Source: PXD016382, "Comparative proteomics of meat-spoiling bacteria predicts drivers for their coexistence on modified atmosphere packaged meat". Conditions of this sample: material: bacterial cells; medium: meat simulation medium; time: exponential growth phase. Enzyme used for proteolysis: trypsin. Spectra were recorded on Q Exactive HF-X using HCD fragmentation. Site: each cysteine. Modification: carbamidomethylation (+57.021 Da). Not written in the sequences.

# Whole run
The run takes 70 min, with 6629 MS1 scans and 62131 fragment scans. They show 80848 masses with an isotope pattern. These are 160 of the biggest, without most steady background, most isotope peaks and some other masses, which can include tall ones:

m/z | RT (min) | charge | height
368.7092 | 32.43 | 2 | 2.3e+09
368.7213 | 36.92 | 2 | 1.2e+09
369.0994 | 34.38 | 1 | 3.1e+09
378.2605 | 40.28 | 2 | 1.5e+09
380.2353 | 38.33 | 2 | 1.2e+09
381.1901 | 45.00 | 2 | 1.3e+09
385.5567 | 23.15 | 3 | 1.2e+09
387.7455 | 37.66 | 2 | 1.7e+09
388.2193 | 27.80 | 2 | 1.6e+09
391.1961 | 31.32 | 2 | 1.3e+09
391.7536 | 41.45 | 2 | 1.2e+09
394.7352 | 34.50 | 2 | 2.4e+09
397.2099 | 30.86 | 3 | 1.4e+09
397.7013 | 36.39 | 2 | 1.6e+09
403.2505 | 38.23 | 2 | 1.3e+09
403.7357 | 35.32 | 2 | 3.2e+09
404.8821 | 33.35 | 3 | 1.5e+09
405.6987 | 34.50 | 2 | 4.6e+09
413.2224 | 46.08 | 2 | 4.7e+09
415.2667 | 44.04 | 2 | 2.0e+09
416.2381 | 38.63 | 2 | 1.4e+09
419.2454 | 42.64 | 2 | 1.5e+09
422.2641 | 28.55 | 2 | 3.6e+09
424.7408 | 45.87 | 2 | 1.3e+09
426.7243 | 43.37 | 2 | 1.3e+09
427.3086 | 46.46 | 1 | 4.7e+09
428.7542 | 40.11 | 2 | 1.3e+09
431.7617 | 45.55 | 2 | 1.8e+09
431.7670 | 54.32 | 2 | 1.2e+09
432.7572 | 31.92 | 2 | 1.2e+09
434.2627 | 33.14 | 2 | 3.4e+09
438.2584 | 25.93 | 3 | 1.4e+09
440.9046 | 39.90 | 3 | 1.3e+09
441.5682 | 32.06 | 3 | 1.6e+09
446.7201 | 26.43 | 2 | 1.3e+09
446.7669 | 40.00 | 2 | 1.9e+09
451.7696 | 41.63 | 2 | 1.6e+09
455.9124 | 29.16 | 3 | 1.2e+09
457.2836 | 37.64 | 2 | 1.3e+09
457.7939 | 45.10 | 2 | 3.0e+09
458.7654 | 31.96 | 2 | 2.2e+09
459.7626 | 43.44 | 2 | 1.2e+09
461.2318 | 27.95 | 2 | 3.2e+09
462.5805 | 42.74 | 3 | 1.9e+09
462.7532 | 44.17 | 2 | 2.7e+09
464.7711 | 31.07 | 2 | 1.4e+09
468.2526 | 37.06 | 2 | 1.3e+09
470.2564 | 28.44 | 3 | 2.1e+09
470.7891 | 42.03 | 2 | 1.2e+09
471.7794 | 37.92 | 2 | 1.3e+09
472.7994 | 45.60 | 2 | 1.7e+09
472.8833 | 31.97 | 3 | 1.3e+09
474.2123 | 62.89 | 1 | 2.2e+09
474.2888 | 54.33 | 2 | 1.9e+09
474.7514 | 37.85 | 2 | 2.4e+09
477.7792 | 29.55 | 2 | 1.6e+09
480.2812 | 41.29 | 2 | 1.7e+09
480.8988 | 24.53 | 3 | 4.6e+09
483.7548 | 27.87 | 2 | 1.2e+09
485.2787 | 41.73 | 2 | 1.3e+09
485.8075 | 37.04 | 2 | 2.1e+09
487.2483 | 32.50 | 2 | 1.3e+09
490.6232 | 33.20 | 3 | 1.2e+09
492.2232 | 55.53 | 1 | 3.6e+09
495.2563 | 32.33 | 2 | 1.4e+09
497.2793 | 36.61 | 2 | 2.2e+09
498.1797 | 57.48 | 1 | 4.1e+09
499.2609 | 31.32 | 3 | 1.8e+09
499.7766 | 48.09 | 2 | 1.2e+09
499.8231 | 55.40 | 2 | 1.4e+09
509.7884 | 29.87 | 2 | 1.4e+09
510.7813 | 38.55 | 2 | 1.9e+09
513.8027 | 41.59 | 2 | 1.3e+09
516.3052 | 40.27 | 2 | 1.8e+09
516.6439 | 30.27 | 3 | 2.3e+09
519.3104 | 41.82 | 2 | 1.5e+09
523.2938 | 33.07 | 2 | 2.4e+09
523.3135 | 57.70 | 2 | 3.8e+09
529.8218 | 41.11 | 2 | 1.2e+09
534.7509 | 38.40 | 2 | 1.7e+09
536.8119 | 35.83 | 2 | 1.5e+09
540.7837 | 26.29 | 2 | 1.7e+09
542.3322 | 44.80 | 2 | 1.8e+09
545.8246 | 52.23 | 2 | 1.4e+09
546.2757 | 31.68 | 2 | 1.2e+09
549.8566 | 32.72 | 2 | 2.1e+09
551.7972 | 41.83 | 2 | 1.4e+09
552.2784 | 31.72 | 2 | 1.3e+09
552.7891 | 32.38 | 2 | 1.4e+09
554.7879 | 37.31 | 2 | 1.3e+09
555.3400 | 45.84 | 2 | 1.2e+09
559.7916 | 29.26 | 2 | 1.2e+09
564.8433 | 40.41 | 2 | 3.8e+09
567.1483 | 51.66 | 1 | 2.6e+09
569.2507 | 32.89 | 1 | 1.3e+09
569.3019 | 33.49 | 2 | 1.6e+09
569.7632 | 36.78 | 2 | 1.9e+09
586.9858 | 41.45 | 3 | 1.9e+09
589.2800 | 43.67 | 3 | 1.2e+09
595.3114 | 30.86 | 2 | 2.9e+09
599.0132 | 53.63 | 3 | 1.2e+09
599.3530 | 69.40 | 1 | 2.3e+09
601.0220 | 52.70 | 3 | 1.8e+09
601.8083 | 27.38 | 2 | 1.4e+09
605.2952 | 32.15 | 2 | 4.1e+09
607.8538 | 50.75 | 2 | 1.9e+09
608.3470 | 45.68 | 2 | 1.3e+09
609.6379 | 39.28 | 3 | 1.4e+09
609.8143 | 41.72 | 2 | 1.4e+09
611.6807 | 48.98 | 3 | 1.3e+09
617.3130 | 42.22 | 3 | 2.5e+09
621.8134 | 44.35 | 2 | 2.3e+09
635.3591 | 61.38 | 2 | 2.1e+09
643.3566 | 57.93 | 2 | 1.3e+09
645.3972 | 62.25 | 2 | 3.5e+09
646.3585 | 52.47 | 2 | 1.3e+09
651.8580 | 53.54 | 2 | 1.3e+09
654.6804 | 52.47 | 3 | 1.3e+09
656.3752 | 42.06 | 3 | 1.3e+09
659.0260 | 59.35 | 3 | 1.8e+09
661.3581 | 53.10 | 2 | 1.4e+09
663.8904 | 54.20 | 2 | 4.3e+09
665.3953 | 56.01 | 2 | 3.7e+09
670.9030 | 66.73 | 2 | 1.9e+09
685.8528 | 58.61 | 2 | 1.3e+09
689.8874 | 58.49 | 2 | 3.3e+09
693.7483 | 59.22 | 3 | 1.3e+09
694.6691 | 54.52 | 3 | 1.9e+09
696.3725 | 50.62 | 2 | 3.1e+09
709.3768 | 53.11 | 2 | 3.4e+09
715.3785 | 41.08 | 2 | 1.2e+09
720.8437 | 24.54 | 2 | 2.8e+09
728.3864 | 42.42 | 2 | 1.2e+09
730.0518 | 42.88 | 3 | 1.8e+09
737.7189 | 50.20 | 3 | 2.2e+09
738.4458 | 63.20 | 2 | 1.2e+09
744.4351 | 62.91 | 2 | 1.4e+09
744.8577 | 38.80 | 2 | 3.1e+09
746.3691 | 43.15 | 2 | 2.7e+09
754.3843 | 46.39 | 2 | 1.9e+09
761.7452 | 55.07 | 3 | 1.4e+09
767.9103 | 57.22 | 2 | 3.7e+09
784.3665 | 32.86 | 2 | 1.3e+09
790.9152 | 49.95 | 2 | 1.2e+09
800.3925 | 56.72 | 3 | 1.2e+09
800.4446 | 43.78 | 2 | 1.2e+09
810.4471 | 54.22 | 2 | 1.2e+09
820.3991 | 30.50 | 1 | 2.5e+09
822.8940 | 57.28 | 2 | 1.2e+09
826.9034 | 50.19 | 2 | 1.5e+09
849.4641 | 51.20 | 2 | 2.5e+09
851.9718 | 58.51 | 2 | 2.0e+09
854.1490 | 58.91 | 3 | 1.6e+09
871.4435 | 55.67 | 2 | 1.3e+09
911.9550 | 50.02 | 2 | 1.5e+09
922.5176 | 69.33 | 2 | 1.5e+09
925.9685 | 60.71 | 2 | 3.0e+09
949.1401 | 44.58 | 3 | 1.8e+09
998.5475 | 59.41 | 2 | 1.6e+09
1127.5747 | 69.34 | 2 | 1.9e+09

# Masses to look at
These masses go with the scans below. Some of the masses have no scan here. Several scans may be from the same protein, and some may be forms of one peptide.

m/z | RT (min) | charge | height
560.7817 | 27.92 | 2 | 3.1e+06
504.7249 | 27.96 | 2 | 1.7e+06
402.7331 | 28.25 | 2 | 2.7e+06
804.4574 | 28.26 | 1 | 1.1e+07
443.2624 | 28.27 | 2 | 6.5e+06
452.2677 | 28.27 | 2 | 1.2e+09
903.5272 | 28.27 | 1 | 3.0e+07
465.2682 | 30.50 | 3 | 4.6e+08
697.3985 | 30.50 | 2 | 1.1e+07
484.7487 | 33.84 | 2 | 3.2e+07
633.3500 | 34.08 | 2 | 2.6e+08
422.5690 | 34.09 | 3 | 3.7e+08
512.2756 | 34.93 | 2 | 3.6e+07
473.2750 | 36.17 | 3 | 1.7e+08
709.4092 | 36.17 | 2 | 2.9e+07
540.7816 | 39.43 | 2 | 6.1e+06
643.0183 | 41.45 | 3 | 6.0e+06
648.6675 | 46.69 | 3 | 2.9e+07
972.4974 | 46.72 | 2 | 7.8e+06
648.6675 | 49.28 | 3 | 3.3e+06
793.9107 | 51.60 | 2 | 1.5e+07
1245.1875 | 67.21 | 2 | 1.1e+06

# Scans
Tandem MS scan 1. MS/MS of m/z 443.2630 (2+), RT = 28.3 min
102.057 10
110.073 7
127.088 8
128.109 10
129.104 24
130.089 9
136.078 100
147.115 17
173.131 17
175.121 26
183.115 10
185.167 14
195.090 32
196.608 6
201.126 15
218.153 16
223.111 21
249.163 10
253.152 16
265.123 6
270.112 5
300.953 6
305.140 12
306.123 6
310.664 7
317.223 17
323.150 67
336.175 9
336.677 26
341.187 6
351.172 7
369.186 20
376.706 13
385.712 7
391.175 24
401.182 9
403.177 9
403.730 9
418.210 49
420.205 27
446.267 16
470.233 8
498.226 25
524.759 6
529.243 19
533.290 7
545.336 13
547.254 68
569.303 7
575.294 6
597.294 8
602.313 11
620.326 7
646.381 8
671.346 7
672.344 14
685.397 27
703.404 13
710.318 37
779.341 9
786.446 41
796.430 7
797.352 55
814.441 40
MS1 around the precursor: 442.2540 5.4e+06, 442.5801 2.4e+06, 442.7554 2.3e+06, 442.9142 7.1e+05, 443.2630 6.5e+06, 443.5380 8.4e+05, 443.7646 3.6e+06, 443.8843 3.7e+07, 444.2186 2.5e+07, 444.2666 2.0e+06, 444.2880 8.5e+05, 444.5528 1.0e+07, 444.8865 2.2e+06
Marked peaks:
147.115 → y1 +K
218.153 → y2 +A
317.223 → y3 +V
446.267 → y4 +E
545.336 → y5 +V
646.381 → y6 +T
703.404 → y7 +G
786.446 → y8 +T[Dehydrated]
183.115 → b2 +VT[Dehydrated]
341.187 → b4 +GT
569.303 → b6 +VE
129.104 → y1-H2O
130.089 → y1-NH3
201.126 → y2-NH3
685.397 → y7-H2O
102.057 → immonium E
Assignment: VT[Dehydrated]GTVEVAK
Reliability: likely
Lower-ranked matches: VTGT[Dehydrated]VEVAK [long shot]
These differ only in where the modification sits.
Protein: Polymer-forming cytoskeletal protein (RAK27_12920, A0AAW9JY52)

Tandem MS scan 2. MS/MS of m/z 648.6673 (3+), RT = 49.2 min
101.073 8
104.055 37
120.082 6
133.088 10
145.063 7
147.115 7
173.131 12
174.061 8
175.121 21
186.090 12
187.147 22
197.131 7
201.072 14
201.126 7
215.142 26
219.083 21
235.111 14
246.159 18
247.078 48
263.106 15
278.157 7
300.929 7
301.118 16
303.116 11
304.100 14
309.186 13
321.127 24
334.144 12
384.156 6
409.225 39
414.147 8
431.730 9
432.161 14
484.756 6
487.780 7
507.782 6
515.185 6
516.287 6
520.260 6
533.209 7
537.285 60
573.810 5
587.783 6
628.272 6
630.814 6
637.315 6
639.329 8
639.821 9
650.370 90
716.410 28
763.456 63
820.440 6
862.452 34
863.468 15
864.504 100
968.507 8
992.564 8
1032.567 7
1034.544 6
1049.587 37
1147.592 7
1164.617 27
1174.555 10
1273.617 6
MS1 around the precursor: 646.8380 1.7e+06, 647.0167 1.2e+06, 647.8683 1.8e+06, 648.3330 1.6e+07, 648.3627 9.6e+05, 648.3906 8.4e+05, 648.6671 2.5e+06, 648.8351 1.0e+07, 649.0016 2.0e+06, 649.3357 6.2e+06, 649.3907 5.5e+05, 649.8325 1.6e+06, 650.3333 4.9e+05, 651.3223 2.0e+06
Marked peaks:
147.115 → y1 +K
1174.555 → y10
587.783 → y10²⁺
1273.617 → y11 +V
637.315 → y11²⁺
215.142 → b2 +LT
197.131 → b2-H2O
187.147 → a2
120.082 → immonium F
Assignment: LTEDLVVSGTFYDKNDK
Reliability: very likely
Protein: Polymer-forming cytoskeletal protein (RAK27_12920, A0AAW9JY52)

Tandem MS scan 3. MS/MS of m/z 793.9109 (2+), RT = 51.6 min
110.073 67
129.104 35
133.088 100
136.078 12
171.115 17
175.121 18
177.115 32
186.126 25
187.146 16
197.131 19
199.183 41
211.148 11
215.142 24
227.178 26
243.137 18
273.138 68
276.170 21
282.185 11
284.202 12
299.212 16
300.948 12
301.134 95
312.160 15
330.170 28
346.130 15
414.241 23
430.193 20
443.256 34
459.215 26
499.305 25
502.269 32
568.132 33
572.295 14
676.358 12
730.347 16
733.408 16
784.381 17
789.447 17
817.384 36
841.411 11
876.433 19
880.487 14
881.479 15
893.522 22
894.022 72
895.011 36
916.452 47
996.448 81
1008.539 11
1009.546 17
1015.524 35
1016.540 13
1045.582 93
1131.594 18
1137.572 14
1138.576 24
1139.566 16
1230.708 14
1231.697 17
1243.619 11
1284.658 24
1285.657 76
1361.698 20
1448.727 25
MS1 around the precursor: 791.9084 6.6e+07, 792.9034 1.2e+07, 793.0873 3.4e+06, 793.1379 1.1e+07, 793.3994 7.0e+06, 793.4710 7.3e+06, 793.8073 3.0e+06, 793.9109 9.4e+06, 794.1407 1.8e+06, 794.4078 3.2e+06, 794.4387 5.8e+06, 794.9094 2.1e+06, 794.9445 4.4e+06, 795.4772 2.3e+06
Against scan 2, the neutral mass is about 357.17 Da lighter. Shared peaks include scan 2's b2. Shifted by that mass: that scan's y10 to 817.384 (y7 here), y11 to 916.452 (y8 here).
Marked peaks:
730.347 → y6
817.384 → y7 +S
916.452 → y8 +V
1243.619 → y11 +DLV
215.142 → b2 +LT
459.215 → b4 +ED
572.295 → b5 +L
1015.524 → b10
129.104 → y1-H2O
197.131 → b2-H2O
187.146 → a2
136.078 → immonium Y
Assignment: LTEDLVVSGTFYDK
Reliability: very likely
Protein: Polymer-forming cytoskeletal protein (RAK27_12920, A0AAW9JY52)

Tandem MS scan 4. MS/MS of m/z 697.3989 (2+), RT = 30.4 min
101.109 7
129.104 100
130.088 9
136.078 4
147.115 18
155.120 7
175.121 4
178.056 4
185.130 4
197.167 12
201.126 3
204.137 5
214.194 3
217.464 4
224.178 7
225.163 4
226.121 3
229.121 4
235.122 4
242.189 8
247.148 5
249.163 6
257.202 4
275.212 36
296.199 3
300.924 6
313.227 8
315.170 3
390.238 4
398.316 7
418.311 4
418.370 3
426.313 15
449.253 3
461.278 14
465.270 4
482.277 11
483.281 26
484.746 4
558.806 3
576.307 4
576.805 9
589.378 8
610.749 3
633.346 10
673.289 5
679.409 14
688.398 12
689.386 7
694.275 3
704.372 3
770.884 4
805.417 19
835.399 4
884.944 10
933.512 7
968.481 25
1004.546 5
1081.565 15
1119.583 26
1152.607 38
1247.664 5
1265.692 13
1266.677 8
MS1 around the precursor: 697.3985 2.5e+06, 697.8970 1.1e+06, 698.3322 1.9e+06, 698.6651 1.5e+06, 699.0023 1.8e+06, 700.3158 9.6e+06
Marked peaks:
147.115 → y1 +K
275.212 → y2 +K
390.238 → y3 +D
461.278 → y4 +A
576.307 → y5 +D
704.372 → y6 +Q
805.417 → y7 +T
968.481 → y8 +Y
484.746 → y8²⁺
1081.565 → y9 +L
1152.607 → y10 +A
576.805 → y10²⁺
1265.692 → y11 +L
633.346 → y11²⁺
242.189 → b2 +KL
313.227 → b3 +A
426.313 → b4 +L
589.378 → b5 +Y
933.512 → b8 +TQD
1004.546 → b9 +A
1119.583 → b10 +D
129.104 → y1-H2O
130.088 → y1-NH3
257.202 → y2-H2O
224.178 → b2-H2O
225.163 → b2-NH3
296.199 → b3-NH3
101.109 → a1
214.194 → a2
398.316 → a4
688.398 → precursor-H2O²⁺
185.130 → LA internal
315.170 → ADK internal
136.078 → immonium Y
Assignment: KLALYTQDADKK
Reliability: near certain
Protein: Polymer-forming cytoskeletal protein (RAK27_12920, A0AAW9JY52)

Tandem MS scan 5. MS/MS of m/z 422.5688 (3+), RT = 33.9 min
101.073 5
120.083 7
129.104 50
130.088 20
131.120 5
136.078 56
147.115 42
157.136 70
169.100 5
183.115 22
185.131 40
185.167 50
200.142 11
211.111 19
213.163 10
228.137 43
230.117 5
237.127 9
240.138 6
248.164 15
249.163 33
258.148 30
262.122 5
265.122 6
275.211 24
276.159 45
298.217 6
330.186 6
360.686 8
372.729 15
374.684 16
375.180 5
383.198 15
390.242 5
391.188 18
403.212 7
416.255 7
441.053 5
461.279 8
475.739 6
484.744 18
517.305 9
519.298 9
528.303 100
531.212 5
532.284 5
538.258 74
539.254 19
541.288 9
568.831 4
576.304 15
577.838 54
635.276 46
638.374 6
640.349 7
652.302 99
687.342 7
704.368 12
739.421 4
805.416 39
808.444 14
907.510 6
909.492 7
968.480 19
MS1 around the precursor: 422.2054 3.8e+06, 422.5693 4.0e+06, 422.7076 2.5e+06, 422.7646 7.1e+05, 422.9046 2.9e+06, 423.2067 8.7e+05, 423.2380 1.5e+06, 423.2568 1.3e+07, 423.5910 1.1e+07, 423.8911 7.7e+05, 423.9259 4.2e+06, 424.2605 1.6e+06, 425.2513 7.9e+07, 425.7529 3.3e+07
Compared with scan 4, this peptide measures about 128.10 Da lighter. Recurring here: scan 4's y1, y2, y3, y5, y6, y8 and y8²⁺. Shifted by that mass: scan 4's b3 to 185.131 (b2 here), b4 to 298.217 (b3 here), b5 to 461.279 (b4 here), b8 to 805.416 (b7 here).
Marked peaks:
147.115 → y1 +K
275.211 → y2 +K
390.242 → y3 +D
576.304 → y5 +DA
704.368 → y6 +Q
403.212 → y7²⁺ +T
968.480 → y8 +Y
484.744 → y8²⁺
541.288 → y9²⁺ +L
185.131 → b2 +LA
298.217 → b3 +L
461.279 → b4 +Y
805.416 → b7 +TQD
129.104 → y1-H2O
130.088 → y1-NH3
687.342 → y6-NH3
475.739 → y8-H2O²⁺
532.284 → y9-H2O²⁺
157.136 → a2
101.073 → immonium Q
136.078 → immonium Y
Assignment: LALYTQDADKK
Reliability: near certain
Protein: Polymer-forming cytoskeletal protein (RAK27_12920, A0AAW9JY52)

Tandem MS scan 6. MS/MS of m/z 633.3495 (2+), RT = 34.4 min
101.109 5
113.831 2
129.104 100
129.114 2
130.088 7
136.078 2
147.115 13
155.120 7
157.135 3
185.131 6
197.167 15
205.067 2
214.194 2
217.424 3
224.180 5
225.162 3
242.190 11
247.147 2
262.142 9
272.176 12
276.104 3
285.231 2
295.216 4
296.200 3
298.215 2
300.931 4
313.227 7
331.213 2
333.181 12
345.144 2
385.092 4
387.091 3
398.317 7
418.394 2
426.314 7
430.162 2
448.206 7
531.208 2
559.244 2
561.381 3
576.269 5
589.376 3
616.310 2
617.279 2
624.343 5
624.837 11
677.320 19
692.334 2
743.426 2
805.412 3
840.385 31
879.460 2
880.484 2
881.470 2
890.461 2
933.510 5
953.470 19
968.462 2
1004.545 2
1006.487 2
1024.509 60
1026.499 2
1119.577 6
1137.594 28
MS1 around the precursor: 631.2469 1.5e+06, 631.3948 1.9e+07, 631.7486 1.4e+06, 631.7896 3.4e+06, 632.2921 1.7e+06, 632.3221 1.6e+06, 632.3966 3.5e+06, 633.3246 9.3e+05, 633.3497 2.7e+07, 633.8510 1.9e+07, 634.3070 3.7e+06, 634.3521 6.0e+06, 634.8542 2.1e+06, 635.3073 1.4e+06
Relative to scan 4, this peptide measures about 128.10 Da lighter. Shared peaks include scan 4's b2, b3, b4, b5, b8, b10 and y1. Shifted by that mass: that scan's y3 to 262.142 (y2 here), y4 to 333.181 (y3 here), y5 to 448.206 (y4 here), y6 to 576.269 (y5 here), y7 to 677.320 (y6 here).
Marked peaks:
147.115 → y1 +K
262.142 → y2 +D
333.181 → y3 +A
448.206 → y4 +D
576.269 → y5 +Q
677.320 → y6 +T
840.385 → y7 +Y
953.470 → y8 +L
1024.509 → y9 +A
1137.594 → y10 +L
242.190 → b2 +KL
313.227 → b3 +A
426.314 → b4 +L
589.376 → b5 +Y
933.510 → b8 +TQD
1119.577 → b10 +AD
129.104 → y1-H2O
130.088 → y1-NH3
559.244 → y5-NH3
224.180 → b2-H2O
225.162 → b2-NH3
295.216 → b3-H2O
296.200 → b3-NH3
101.109 → a1
214.194 → a2
285.231 → a3
398.317 → a4
561.381 → a5
624.343 → precursor-H2O²⁺
624.837 → precursor-NH3²⁺
157.135 → LA-CO internal
185.131 → LA internal
298.215 → LAL internal
345.144 → TQD internal
430.162 → QDAD internal
136.078 → immonium Y
Assignment: KLALYTQDADK
Reliability: near certain
Protein: Polymer-forming cytoskeletal protein (RAK27_12920, A0AAW9JY52)

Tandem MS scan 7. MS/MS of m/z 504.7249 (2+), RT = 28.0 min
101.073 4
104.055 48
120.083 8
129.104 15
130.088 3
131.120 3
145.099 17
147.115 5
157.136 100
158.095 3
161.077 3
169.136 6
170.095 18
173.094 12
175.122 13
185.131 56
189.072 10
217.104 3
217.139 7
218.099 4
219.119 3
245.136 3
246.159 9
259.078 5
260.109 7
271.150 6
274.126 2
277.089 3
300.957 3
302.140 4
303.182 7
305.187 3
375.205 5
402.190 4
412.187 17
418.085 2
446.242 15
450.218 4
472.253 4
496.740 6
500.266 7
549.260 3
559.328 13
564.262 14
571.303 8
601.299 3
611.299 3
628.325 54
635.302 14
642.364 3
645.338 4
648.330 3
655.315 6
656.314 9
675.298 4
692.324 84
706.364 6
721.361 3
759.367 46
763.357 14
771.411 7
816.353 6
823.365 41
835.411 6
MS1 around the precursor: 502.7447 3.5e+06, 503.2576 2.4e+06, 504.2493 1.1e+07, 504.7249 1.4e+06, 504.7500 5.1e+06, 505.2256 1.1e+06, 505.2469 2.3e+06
Marked peaks: no assignments
Assignment: not identified

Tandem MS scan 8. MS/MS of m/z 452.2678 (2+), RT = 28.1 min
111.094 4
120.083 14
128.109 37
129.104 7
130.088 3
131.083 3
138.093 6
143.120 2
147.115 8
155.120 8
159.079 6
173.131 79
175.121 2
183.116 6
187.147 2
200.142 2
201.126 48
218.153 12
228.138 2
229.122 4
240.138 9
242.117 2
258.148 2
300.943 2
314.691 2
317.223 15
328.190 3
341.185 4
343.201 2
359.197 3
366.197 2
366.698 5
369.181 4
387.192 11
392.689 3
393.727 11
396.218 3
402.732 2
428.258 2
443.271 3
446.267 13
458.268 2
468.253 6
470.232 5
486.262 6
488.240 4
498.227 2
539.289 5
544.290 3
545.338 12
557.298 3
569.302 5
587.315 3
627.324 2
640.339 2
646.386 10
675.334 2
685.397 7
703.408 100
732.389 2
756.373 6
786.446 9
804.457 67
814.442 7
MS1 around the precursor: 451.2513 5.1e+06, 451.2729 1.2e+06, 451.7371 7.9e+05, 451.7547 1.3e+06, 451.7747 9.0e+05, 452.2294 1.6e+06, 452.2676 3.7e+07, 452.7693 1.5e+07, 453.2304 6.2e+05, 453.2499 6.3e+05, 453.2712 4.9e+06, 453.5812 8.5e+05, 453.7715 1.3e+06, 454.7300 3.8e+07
Marked peaks:
147.115 → y1 +K
218.153 → y2 +A
317.223 → y3 +V
446.267 → y4 +E
545.338 → y5 +V
646.386 → y6 +T
703.408 → y7 +G
804.457 → y8 +T
402.732 → y8²⁺
201.126 → b2 +VT
258.148 → b3 +G
359.197 → b4 +T
458.268 → b5 +V
587.315 → b6 +E
129.104 → y1-H2O
130.088 → y1-NH3
200.142 → y2-H2O
428.258 → y4-H2O
314.691 → y6-H2O²⁺
685.397 → y7-H2O
343.201 → y7-H2O²⁺
786.446 → y8-H2O
393.727 → y8-H2O²⁺
183.116 → b2-H2O
240.138 → b3-H2O
341.185 → b4-H2O
569.302 → b6-H2O
173.131 → a2
131.083 → TG-CO internal
159.079 → TG internal
229.122 → VE internal
328.190 → VEV internal
387.192 → GTVE internal
Assignment: VTGTVEVAK
Reliability: near certain
Protein: Polymer-forming cytoskeletal protein (RAK27_12920, A0AAW9JY52)

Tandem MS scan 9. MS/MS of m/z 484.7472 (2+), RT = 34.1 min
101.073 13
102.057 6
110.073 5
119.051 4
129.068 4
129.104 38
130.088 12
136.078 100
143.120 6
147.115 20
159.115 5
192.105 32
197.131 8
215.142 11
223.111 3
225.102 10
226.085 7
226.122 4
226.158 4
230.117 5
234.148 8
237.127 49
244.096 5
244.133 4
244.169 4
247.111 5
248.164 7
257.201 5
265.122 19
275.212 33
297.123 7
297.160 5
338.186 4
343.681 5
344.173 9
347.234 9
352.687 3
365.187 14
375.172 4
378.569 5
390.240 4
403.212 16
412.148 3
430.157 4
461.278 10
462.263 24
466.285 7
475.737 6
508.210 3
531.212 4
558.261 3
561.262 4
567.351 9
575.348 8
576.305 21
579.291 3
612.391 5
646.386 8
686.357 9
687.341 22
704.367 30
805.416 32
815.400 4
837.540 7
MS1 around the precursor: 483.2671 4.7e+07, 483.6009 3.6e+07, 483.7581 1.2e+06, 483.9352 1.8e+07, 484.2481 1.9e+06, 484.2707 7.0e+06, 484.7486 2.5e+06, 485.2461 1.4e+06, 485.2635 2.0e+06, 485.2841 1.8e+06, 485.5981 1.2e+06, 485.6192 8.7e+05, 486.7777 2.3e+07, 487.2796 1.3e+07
Compared with scan 5, this peptide measures about 297.20 Da lighter. The peaks in common include scan 5's y1, y2, y3, y5, y6 and y7²⁺. Moved by the same mass: scan 5's b7 to 508.210 (b4 here).
Marked peaks:
147.115 → y1 +K
275.212 → y2 +K
390.240 → y3 +D
461.278 → y4 +A
576.305 → y5 +D
704.367 → y6 +Q
352.687 → y6²⁺
805.416 → y7 +T
403.212 → y7²⁺
265.122 → b2 +YT
508.210 → b4 +QD
129.104 → y1-H2O
130.088 → y1-NH3
257.201 → y2-H2O
686.357 → y6-H2O
687.341 → y6-NH3
343.681 → y6-H2O²⁺
344.173 → y6-NH3²⁺
247.111 → b2-H2O
375.172 → b3-H2O
237.127 → a2
365.187 → a3
475.737 → precursor-H2O²⁺
230.117 → TQ internal
244.096 → QD internal
244.133 → DK internal
101.073 → immonium Q
136.078 → immonium Y
Assignment: YTQDADKK
Reliability: near certain
Protein: Polymer-forming cytoskeletal protein (RAK27_12920, A0AAW9JY52)

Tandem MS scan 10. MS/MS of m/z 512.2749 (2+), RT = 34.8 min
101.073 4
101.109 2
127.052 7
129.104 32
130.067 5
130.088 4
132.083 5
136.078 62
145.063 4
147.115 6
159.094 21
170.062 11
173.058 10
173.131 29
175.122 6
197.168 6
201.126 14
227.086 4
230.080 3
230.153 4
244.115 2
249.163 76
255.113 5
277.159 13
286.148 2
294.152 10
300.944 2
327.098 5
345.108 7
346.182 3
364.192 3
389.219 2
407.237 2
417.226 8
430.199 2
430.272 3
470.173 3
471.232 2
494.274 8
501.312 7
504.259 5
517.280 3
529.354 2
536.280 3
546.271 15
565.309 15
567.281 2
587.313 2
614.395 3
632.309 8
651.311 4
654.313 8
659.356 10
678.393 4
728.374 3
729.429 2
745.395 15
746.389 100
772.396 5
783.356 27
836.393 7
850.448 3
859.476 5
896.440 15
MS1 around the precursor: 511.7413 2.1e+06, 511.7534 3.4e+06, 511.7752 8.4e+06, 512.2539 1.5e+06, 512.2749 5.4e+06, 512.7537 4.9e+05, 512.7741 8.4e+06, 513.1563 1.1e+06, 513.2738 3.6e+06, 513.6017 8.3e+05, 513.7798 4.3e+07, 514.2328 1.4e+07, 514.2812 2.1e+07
Marked peaks: no assignments
Assignment: not identified

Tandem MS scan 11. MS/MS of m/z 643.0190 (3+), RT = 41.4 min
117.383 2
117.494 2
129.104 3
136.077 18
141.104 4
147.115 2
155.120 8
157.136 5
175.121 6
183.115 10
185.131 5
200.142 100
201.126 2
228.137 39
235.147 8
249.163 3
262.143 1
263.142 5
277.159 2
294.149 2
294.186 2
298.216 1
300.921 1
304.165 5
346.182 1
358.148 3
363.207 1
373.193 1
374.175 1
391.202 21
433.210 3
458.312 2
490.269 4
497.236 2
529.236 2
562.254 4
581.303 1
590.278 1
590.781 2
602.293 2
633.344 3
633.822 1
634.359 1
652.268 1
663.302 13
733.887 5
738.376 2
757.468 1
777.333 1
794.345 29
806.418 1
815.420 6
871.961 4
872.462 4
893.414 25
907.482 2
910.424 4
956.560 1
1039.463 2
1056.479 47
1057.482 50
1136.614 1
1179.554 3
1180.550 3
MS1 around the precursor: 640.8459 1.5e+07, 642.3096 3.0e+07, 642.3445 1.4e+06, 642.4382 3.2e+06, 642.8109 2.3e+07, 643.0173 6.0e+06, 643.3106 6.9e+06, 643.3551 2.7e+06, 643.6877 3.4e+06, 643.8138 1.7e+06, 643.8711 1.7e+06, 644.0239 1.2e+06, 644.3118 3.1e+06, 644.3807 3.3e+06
Against scan 5, this peptide measures about 661.35 Da heavier. Recurring here: scan 5's b2, b3 and y1. Shifted by that mass, divided by the ion's charge: scan 5's y7²⁺ to 733.887 (y13²⁺ here), y8²⁺ to 815.420 (y14²⁺ here), y9²⁺ to 871.961 (y15²⁺ here).
Marked peaks:
147.115 → y1 +K
294.186 → y2 +F
581.303 → y5 +TGE
733.887 → y13²⁺
815.420 → y14²⁺ +Y
871.961 → y15²⁺ +L
907.482 → y16²⁺ +A
185.131 → b2 +LA
298.216 → b3 +L
129.104 → y1-H2O
277.159 → y2-NH3
806.418 → y14-H2O²⁺
157.136 → a2
136.077 → immonium Y
872.462 → y15²⁺ 13C
Assignment: LALYTQDADKKVTGEFK
Reliability: very likely
Protein: Polymer-forming cytoskeletal protein (RAK27_12920, A0AAW9JY52)
Another precursor seems to contribute: NIYVMTEEER (2+), giving y1 175.121, b2 228.137, y2 304.165, b3 391.202, y3 433.210, b4 490.269, y4 562.254, y5 663.302, y6 794.345, y7 893.414, y8 1056.479

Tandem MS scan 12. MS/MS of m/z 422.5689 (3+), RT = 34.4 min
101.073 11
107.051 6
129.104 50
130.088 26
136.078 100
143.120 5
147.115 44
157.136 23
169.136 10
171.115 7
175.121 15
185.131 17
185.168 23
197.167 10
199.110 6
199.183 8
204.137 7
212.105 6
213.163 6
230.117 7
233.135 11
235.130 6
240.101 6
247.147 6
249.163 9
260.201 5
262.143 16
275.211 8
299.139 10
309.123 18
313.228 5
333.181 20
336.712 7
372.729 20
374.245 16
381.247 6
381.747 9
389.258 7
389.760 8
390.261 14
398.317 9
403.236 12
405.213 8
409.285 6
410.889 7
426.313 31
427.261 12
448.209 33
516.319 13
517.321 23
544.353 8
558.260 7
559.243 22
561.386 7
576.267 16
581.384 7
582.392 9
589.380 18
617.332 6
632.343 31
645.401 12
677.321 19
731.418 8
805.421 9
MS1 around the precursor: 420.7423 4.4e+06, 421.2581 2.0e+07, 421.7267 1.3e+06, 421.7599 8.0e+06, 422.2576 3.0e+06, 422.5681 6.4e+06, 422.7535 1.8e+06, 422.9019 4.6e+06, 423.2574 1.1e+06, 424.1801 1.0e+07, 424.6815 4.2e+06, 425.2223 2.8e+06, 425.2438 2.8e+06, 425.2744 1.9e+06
The same neutral mass as scan 6, in a different charge state and at about the same time. Recurring here: that scan's b4, b5, y1, y2, y3, y4, y5 and y6.
Marked peaks:
147.115 → y1 +K
262.143 → y2 +D
333.181 → y3 +A
448.209 → y4 +D
576.267 → y5 +Q
677.321 → y6 +T
313.228 → b3 +KLA
426.313 → b4 +L
589.380 → b5 +Y
129.104 → y1-H2O
130.088 → y1-NH3
558.260 → y5-H2O
559.243 → y5-NH3
409.285 → b4-NH3
336.712 → b6-H2O²⁺
398.317 → a4
561.386 → a5
101.073 → immonium Q
136.078 → immonium Y
Assignment: KLALYTQDADK
Reliability: near certain
Protein: Polymer-forming cytoskeletal protein (RAK27_12920, A0AAW9JY52)

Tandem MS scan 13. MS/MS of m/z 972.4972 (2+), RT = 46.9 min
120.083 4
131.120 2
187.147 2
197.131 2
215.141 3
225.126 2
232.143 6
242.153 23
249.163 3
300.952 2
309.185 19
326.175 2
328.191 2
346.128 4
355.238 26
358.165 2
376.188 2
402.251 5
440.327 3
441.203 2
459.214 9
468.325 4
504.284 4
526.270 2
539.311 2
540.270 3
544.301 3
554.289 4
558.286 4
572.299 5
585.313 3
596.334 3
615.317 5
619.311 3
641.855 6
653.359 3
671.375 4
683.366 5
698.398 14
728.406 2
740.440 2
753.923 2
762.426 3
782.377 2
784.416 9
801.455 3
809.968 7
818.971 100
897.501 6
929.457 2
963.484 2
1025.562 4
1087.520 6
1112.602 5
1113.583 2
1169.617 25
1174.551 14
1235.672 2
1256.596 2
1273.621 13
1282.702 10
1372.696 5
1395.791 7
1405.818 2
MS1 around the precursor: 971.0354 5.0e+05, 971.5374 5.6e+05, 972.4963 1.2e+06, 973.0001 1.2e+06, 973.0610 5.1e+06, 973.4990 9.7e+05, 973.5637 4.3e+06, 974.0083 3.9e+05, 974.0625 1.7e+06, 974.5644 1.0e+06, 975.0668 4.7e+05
Same neutral mass as scan 2, at another charge, but 2 min earlier. Shared peaks include scan 2's b2, y10 and y11.
Marked peaks:
376.188 → y3 +NDK
504.284 → y4 +K
619.311 → y5 +D
782.377 → y6 +Y
1087.520 → y9 +GTF
1174.551 → y10 +S
1273.621 → y11 +V
1372.696 → y12 +V
215.141 → b2 +LT
459.214 → b4 +ED
572.299 → b5 +L
671.375 → b6 +V
1256.596 → y11-NH3
197.131 → b2-H2O
326.175 → b3-H2O
441.203 → b4-H2O
554.289 → b5-H2O
653.359 → b6-H2O
187.147 → a2
544.301 → a5
963.484 → precursor-H2O²⁺
328.191 → DLV internal
346.128 → TED internal
358.165 → EDL internal
120.083 → immonium F
Assignment: LTEDLVVSGTFYDKNDK
Reliability: near certain
Protein: Polymer-forming cytoskeletal protein (RAK27_12920, A0AAW9JY52)

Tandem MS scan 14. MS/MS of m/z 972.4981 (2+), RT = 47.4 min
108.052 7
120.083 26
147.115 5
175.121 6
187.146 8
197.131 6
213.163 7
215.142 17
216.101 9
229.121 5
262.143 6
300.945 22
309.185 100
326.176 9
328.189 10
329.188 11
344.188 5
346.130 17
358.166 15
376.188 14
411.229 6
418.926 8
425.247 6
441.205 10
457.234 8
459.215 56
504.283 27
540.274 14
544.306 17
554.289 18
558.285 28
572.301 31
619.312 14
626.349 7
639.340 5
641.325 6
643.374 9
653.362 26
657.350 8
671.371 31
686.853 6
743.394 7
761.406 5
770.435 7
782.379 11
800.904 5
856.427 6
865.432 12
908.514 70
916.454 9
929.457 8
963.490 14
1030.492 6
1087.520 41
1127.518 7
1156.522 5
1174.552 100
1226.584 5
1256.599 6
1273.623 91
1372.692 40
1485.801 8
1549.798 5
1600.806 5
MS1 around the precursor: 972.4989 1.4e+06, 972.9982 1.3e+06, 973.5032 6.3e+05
Same neutral mass as scan 2, in a different charge state, but 2 min earlier. Shared peaks include that scan's b2, y1, y10 and y11.
Marked peaks:
147.115 → y1 +K
262.143 → y2 +D
376.188 → y3 +N
504.283 → y4 +K
619.312 → y5 +D
782.379 → y6 +Y
929.457 → y7 +F
1030.492 → y8 +T
1087.520 → y9 +G
1174.552 → y10 +S
1273.623 → y11 +V
1372.692 → y12 +V
686.853 → y12²⁺
743.394 → y13²⁺ +L
1600.806 → y14 +D
800.904 → y14²⁺
865.432 → y15²⁺ +E
215.142 → b2 +LT
344.188 → b3 +E
459.215 → b4 +D
572.301 → b5 +L
671.371 → b6 +V
770.435 → b7 +V
1256.599 → y11-NH3
856.427 → y15-H2O²⁺
197.131 → b2-H2O
326.176 → b3-H2O
441.205 → b4-H2O
554.289 → b5-H2O
653.362 → b6-H2O
187.146 → a2
544.306 → a5
643.374 → a6
963.490 → precursor-H2O²⁺
213.163 → LV internal
229.121 → DL internal
328.189 → DLV internal
346.130 → TED internal
358.166 → EDL internal
457.234 → EDLV internal
120.083 → immonium F
Assignment: LTEDLVVSGTFYDKNDK
Reliability: near certain
Protein: Polymer-forming cytoskeletal protein (RAK27_12920, A0AAW9JY52)

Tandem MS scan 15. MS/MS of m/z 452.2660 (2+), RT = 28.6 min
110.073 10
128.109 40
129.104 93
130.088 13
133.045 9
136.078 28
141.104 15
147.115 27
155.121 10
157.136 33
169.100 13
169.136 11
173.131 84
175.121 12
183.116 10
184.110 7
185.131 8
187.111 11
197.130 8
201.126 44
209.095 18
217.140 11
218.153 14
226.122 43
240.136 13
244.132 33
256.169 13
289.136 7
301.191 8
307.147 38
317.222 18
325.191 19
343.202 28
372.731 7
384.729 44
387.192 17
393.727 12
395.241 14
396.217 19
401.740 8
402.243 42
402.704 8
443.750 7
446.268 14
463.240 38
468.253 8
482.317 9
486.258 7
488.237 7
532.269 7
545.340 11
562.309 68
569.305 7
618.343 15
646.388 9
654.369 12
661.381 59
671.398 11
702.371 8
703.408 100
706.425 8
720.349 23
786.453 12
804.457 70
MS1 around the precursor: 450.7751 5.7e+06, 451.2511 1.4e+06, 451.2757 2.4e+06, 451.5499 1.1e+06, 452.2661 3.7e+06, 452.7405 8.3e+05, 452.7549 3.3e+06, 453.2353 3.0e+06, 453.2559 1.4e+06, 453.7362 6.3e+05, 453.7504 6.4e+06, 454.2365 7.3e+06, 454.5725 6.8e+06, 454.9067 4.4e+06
Same precursor as scan 8 and at about the same time. Recurring here: scan 8's y1, y2, y3, y4, y5, y6, y7 and y8.
Marked peaks:
147.115 → y1 +K
218.153 → y2 +A
317.222 → y3 +V
446.268 → y4 +E
545.340 → y5 +V
646.388 → y6 +T
703.408 → y7 +G
804.457 → y8 +T
201.126 → b2 +VT
129.104 → y1-H2O
130.088 → y1-NH3
343.202 → y7-H2O²⁺
786.453 → y8-H2O
393.727 → y8-H2O²⁺
183.116 → b2-H2O
240.136 → b3-H2O
569.305 → b6-H2O
173.131 → a2
443.750 → precursor-NH3²⁺
387.192 → GTVE internal
Assignment: VTGTVEVAK
Reliability: near certain
Protein: Polymer-forming cytoskeletal protein (RAK27_12920, A0AAW9JY52)

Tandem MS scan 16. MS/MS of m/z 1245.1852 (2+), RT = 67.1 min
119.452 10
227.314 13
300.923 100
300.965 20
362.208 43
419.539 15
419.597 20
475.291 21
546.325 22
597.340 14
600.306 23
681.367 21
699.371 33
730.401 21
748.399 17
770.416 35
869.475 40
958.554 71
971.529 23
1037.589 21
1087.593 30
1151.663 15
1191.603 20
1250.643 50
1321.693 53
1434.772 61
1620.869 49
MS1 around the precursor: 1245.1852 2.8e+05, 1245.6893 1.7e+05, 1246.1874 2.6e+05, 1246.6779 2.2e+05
Marked peaks: no assignments
Assignment: no peptide assigned

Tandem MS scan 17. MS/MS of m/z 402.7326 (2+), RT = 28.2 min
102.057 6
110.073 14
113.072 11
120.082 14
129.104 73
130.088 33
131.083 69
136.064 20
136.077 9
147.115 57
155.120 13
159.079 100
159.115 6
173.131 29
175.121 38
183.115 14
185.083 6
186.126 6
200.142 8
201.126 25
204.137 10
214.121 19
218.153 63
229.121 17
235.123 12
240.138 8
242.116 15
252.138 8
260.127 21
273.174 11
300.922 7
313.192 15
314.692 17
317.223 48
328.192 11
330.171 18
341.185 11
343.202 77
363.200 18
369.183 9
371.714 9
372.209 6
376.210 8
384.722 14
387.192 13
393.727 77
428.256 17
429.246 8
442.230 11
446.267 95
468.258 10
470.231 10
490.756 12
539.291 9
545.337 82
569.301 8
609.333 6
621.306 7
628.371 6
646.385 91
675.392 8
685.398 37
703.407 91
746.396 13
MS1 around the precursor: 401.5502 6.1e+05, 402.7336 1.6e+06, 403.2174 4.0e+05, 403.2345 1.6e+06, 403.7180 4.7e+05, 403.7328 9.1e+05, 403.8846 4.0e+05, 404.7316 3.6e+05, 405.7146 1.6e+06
Compared with scan 15, the neutral mass is about 99.07 Da lighter. The two peak together, so the shorter may have broken off the longer in the ion source. Shared peaks include scan 15's y1, y2, y3, y4, y5, y6 and y7.
Marked peaks:
147.115 → y1 +K
218.153 → y2 +A
317.223 → y3 +V
446.267 → y4 +E
545.337 → y5 +V
273.174 → y5²⁺
646.385 → y6 +T
703.407 → y7 +G
159.079 → b2 +TG
260.127 → b3 +T
129.104 → y1-H2O
130.088 → y1-NH3
200.142 → y2-H2O
201.126 → y2-NH3
428.256 → y4-H2O
628.371 → y6-H2O
314.692 → y6-H2O²⁺
685.398 → y7-H2O
343.202 → y7-H2O²⁺
242.116 → b3-H2O
341.185 → b4-H2O
470.231 → b5-H2O
569.301 → b6-H2O
131.083 → a2
393.727 → precursor-H2O²⁺
229.121 → VE internal
328.192 → VEV internal
330.171 → TVE internal
387.192 → GTVE internal
102.057 → immonium E
Assignment: TGTVEVAK
Reliability: near certain
Protein: Polymer-forming cytoskeletal protein (RAK27_12920, A0AAW9JY52)

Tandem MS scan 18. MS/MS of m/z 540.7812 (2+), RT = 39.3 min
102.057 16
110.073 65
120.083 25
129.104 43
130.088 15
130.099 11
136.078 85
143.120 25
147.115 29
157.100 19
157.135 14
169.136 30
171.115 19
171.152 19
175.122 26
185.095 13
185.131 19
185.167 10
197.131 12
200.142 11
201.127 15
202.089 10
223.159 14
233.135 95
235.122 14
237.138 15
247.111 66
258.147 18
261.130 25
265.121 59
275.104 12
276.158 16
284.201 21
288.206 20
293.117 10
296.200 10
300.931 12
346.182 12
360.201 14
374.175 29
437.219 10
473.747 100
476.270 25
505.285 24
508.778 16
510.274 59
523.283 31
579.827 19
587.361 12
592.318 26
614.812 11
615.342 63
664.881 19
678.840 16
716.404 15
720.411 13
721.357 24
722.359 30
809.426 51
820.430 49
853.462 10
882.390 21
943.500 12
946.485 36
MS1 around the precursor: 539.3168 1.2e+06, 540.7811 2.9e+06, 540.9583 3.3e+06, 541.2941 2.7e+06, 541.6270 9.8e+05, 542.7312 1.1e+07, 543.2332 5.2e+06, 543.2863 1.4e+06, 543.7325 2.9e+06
Marked peaks:
147.115 → y1 +K
505.285 → y4 +PNF
592.318 → y5 +S
721.357 → y6 +E
820.430 → y7 +V
261.130 → b2 +M[Oxidation]I
360.201 → b3 +V
129.104 → y1-H2O
130.088 → y1-NH3
197.131 → b2-CH4SO
296.200 → b3-CH4SO
233.135 → a2
508.778 → precursor-CH4SO²⁺
102.057 → immonium E
120.083 → immonium F
Assignment: M[Oxidation]IVESPNFK
Reliability: near certain
Protein: Polymer-forming cytoskeletal protein (RAK27_12920, A0AAW9JY52)

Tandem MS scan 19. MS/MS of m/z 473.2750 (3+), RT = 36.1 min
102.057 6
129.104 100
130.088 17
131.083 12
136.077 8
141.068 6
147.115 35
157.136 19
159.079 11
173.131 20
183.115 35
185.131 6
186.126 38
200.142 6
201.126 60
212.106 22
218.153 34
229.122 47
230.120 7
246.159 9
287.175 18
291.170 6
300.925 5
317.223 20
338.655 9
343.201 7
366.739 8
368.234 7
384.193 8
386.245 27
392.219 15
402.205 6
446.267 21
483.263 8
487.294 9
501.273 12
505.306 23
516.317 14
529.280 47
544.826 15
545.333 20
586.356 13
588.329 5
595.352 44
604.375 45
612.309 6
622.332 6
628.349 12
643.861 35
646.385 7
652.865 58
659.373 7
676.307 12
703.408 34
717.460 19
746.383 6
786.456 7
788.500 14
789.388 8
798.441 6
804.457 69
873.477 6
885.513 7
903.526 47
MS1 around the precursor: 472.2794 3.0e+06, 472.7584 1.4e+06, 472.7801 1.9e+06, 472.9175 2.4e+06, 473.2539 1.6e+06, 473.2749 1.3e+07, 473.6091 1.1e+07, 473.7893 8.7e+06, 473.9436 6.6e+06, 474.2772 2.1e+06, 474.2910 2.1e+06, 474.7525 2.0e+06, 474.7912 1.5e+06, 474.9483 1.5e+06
Compared with scan 8, this peptide measures about 514.28 Da heavier. Shared peaks include that scan's y1, y2, y3, y4, y5, y6, y7 and y8. Moved by the same mass: that scan's b4 to 873.477 (b9 here).
Marked peaks:
147.115 → y1 +K
218.153 → y2 +A
317.223 → y3 +V
446.267 → y4 +E
545.333 → y5 +V
646.385 → y6 +T
703.408 → y7 +G
804.457 → y8 +T
903.526 → y9 +V
516.317 → y10²⁺ +K
544.826 → y11²⁺ +G
595.352 → y12²⁺ +T
652.865 → y13²⁺ +D
229.122 → b2 +LD
873.477 → b9
129.104 → y1-H2O
130.088 → y1-NH3
200.142 → y2-H2O
343.201 → y7-H2O²⁺
885.513 → y9-H2O
643.861 → y13-H2O²⁺
201.126 → a2
186.126 → GK internal
287.175 → TGK internal
386.245 → TGKV internal
402.205 → DTGK internal
102.057 → immonium E
Assignment: LDTGKVTGTVEVAK
Reliability: near certain
Protein: Polymer-forming cytoskeletal protein (RAK27_12920, A0AAW9JY52)
Another precursor seems to contribute: GTAIVITSGK (2+), giving b2 159.079, y3 291.170, y4 392.219, y5 505.306, y6 604.375, y7 717.460, y8 788.500

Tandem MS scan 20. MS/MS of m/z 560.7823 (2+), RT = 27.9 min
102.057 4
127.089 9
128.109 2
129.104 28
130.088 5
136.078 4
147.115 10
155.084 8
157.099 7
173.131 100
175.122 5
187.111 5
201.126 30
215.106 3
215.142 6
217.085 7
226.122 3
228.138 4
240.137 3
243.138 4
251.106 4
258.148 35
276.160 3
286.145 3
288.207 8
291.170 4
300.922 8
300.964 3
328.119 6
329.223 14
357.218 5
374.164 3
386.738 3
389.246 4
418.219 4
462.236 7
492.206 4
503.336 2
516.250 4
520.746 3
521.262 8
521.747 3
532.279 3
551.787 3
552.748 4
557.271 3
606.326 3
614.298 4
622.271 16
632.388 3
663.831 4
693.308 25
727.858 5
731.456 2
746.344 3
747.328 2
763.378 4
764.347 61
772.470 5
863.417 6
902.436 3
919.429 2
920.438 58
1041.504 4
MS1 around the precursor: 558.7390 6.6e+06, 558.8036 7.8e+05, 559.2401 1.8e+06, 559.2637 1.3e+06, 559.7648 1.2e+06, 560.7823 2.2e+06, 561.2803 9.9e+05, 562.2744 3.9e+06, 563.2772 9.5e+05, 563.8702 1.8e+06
Marked peaks:
147.115 → y1 +K
291.170 → y3 +GS
462.236 → y5 +GN
622.271 → y6 +C
693.308 → y7 +A
764.347 → y8 +A
863.417 → y9 +V
920.438 → y10 +G
201.126 → b2 +SI
258.148 → b3 +G
357.218 → b4 +V
129.104 → y1-H2O
130.088 → y1-NH3
374.164 → y8-NH3²⁺
902.436 → y10-H2O
240.137 → b3-H2O
173.131 → a2
329.223 → a4
157.099 → GV internal
228.138 → GVA internal
Assignment: SIGVAACGNGSK
Reliability: near certain
Protein: Polymer-forming cytoskeletal protein (RAK27_12920, A0AAW9JY52)

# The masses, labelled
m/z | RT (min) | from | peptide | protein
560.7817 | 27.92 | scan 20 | SIGVAACGNGSK | Polymer-forming cytoskeletal protein (A0AAW9JY52)
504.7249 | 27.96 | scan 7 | unknown | -
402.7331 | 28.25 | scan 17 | TGTVEVAK | Polymer-forming cytoskeletal protein (A0AAW9JY52)
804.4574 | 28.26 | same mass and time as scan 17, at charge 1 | TGTVEVAK | Polymer-forming cytoskeletal protein (A0AAW9JY52)
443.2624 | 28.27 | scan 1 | VT[Dehydrated]GTVEVAK (site uncertain) | Polymer-forming cytoskeletal protein (A0AAW9JY52)
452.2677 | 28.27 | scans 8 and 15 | VTGTVEVAK | Polymer-forming cytoskeletal protein (A0AAW9JY52)
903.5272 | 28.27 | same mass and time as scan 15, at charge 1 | VTGTVEVAK | Polymer-forming cytoskeletal protein (A0AAW9JY52)
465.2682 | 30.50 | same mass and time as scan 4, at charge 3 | KLALYTQDADKK | Polymer-forming cytoskeletal protein (A0AAW9JY52)
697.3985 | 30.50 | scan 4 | KLALYTQDADKK | Polymer-forming cytoskeletal protein (A0AAW9JY52)
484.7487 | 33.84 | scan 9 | YTQDADKK | Polymer-forming cytoskeletal protein (A0AAW9JY52)
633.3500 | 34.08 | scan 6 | KLALYTQDADK | Polymer-forming cytoskeletal protein (A0AAW9JY52)
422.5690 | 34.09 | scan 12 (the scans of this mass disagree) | KLALYTQDADK | Polymer-forming cytoskeletal protein (A0AAW9JY52)
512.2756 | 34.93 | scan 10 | unknown | -
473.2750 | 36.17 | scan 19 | LDTGKVTGTVEVAK | Polymer-forming cytoskeletal protein (A0AAW9JY52)
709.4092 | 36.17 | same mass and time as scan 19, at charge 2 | LDTGKVTGTVEVAK | Polymer-forming cytoskeletal protein (A0AAW9JY52)
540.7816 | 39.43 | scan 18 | M[Oxidation]IVESPNFK | Polymer-forming cytoskeletal protein (A0AAW9JY52)
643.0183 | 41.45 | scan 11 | LALYTQDADKKVTGEFK | Polymer-forming cytoskeletal protein (A0AAW9JY52)
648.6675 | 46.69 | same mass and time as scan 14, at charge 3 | LTEDLVVSGTFYDKNDK | Polymer-forming cytoskeletal protein (A0AAW9JY52)
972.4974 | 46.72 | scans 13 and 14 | LTEDLVVSGTFYDKNDK | Polymer-forming cytoskeletal protein (A0AAW9JY52)
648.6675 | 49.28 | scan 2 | LTEDLVVSGTFYDKNDK | Polymer-forming cytoskeletal protein (A0AAW9JY52)
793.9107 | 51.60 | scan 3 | LTEDLVVSGTFYDK | Polymer-forming cytoskeletal protein (A0AAW9JY52)
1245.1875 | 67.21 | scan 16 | unknown | -

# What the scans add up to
- Scans 1, 2, 3, 4, 5, 6, 8, 9, 11, 12, 13, 14, 15, 17, 18, 19 and 20: 12 peptides of Polymer-forming cytoskeletal protein (RAK27_12920, A0AAW9JY52). These scans cover residues 16-27, 78-94, 101-118, 124-132 and 173-186 of its 186 residues.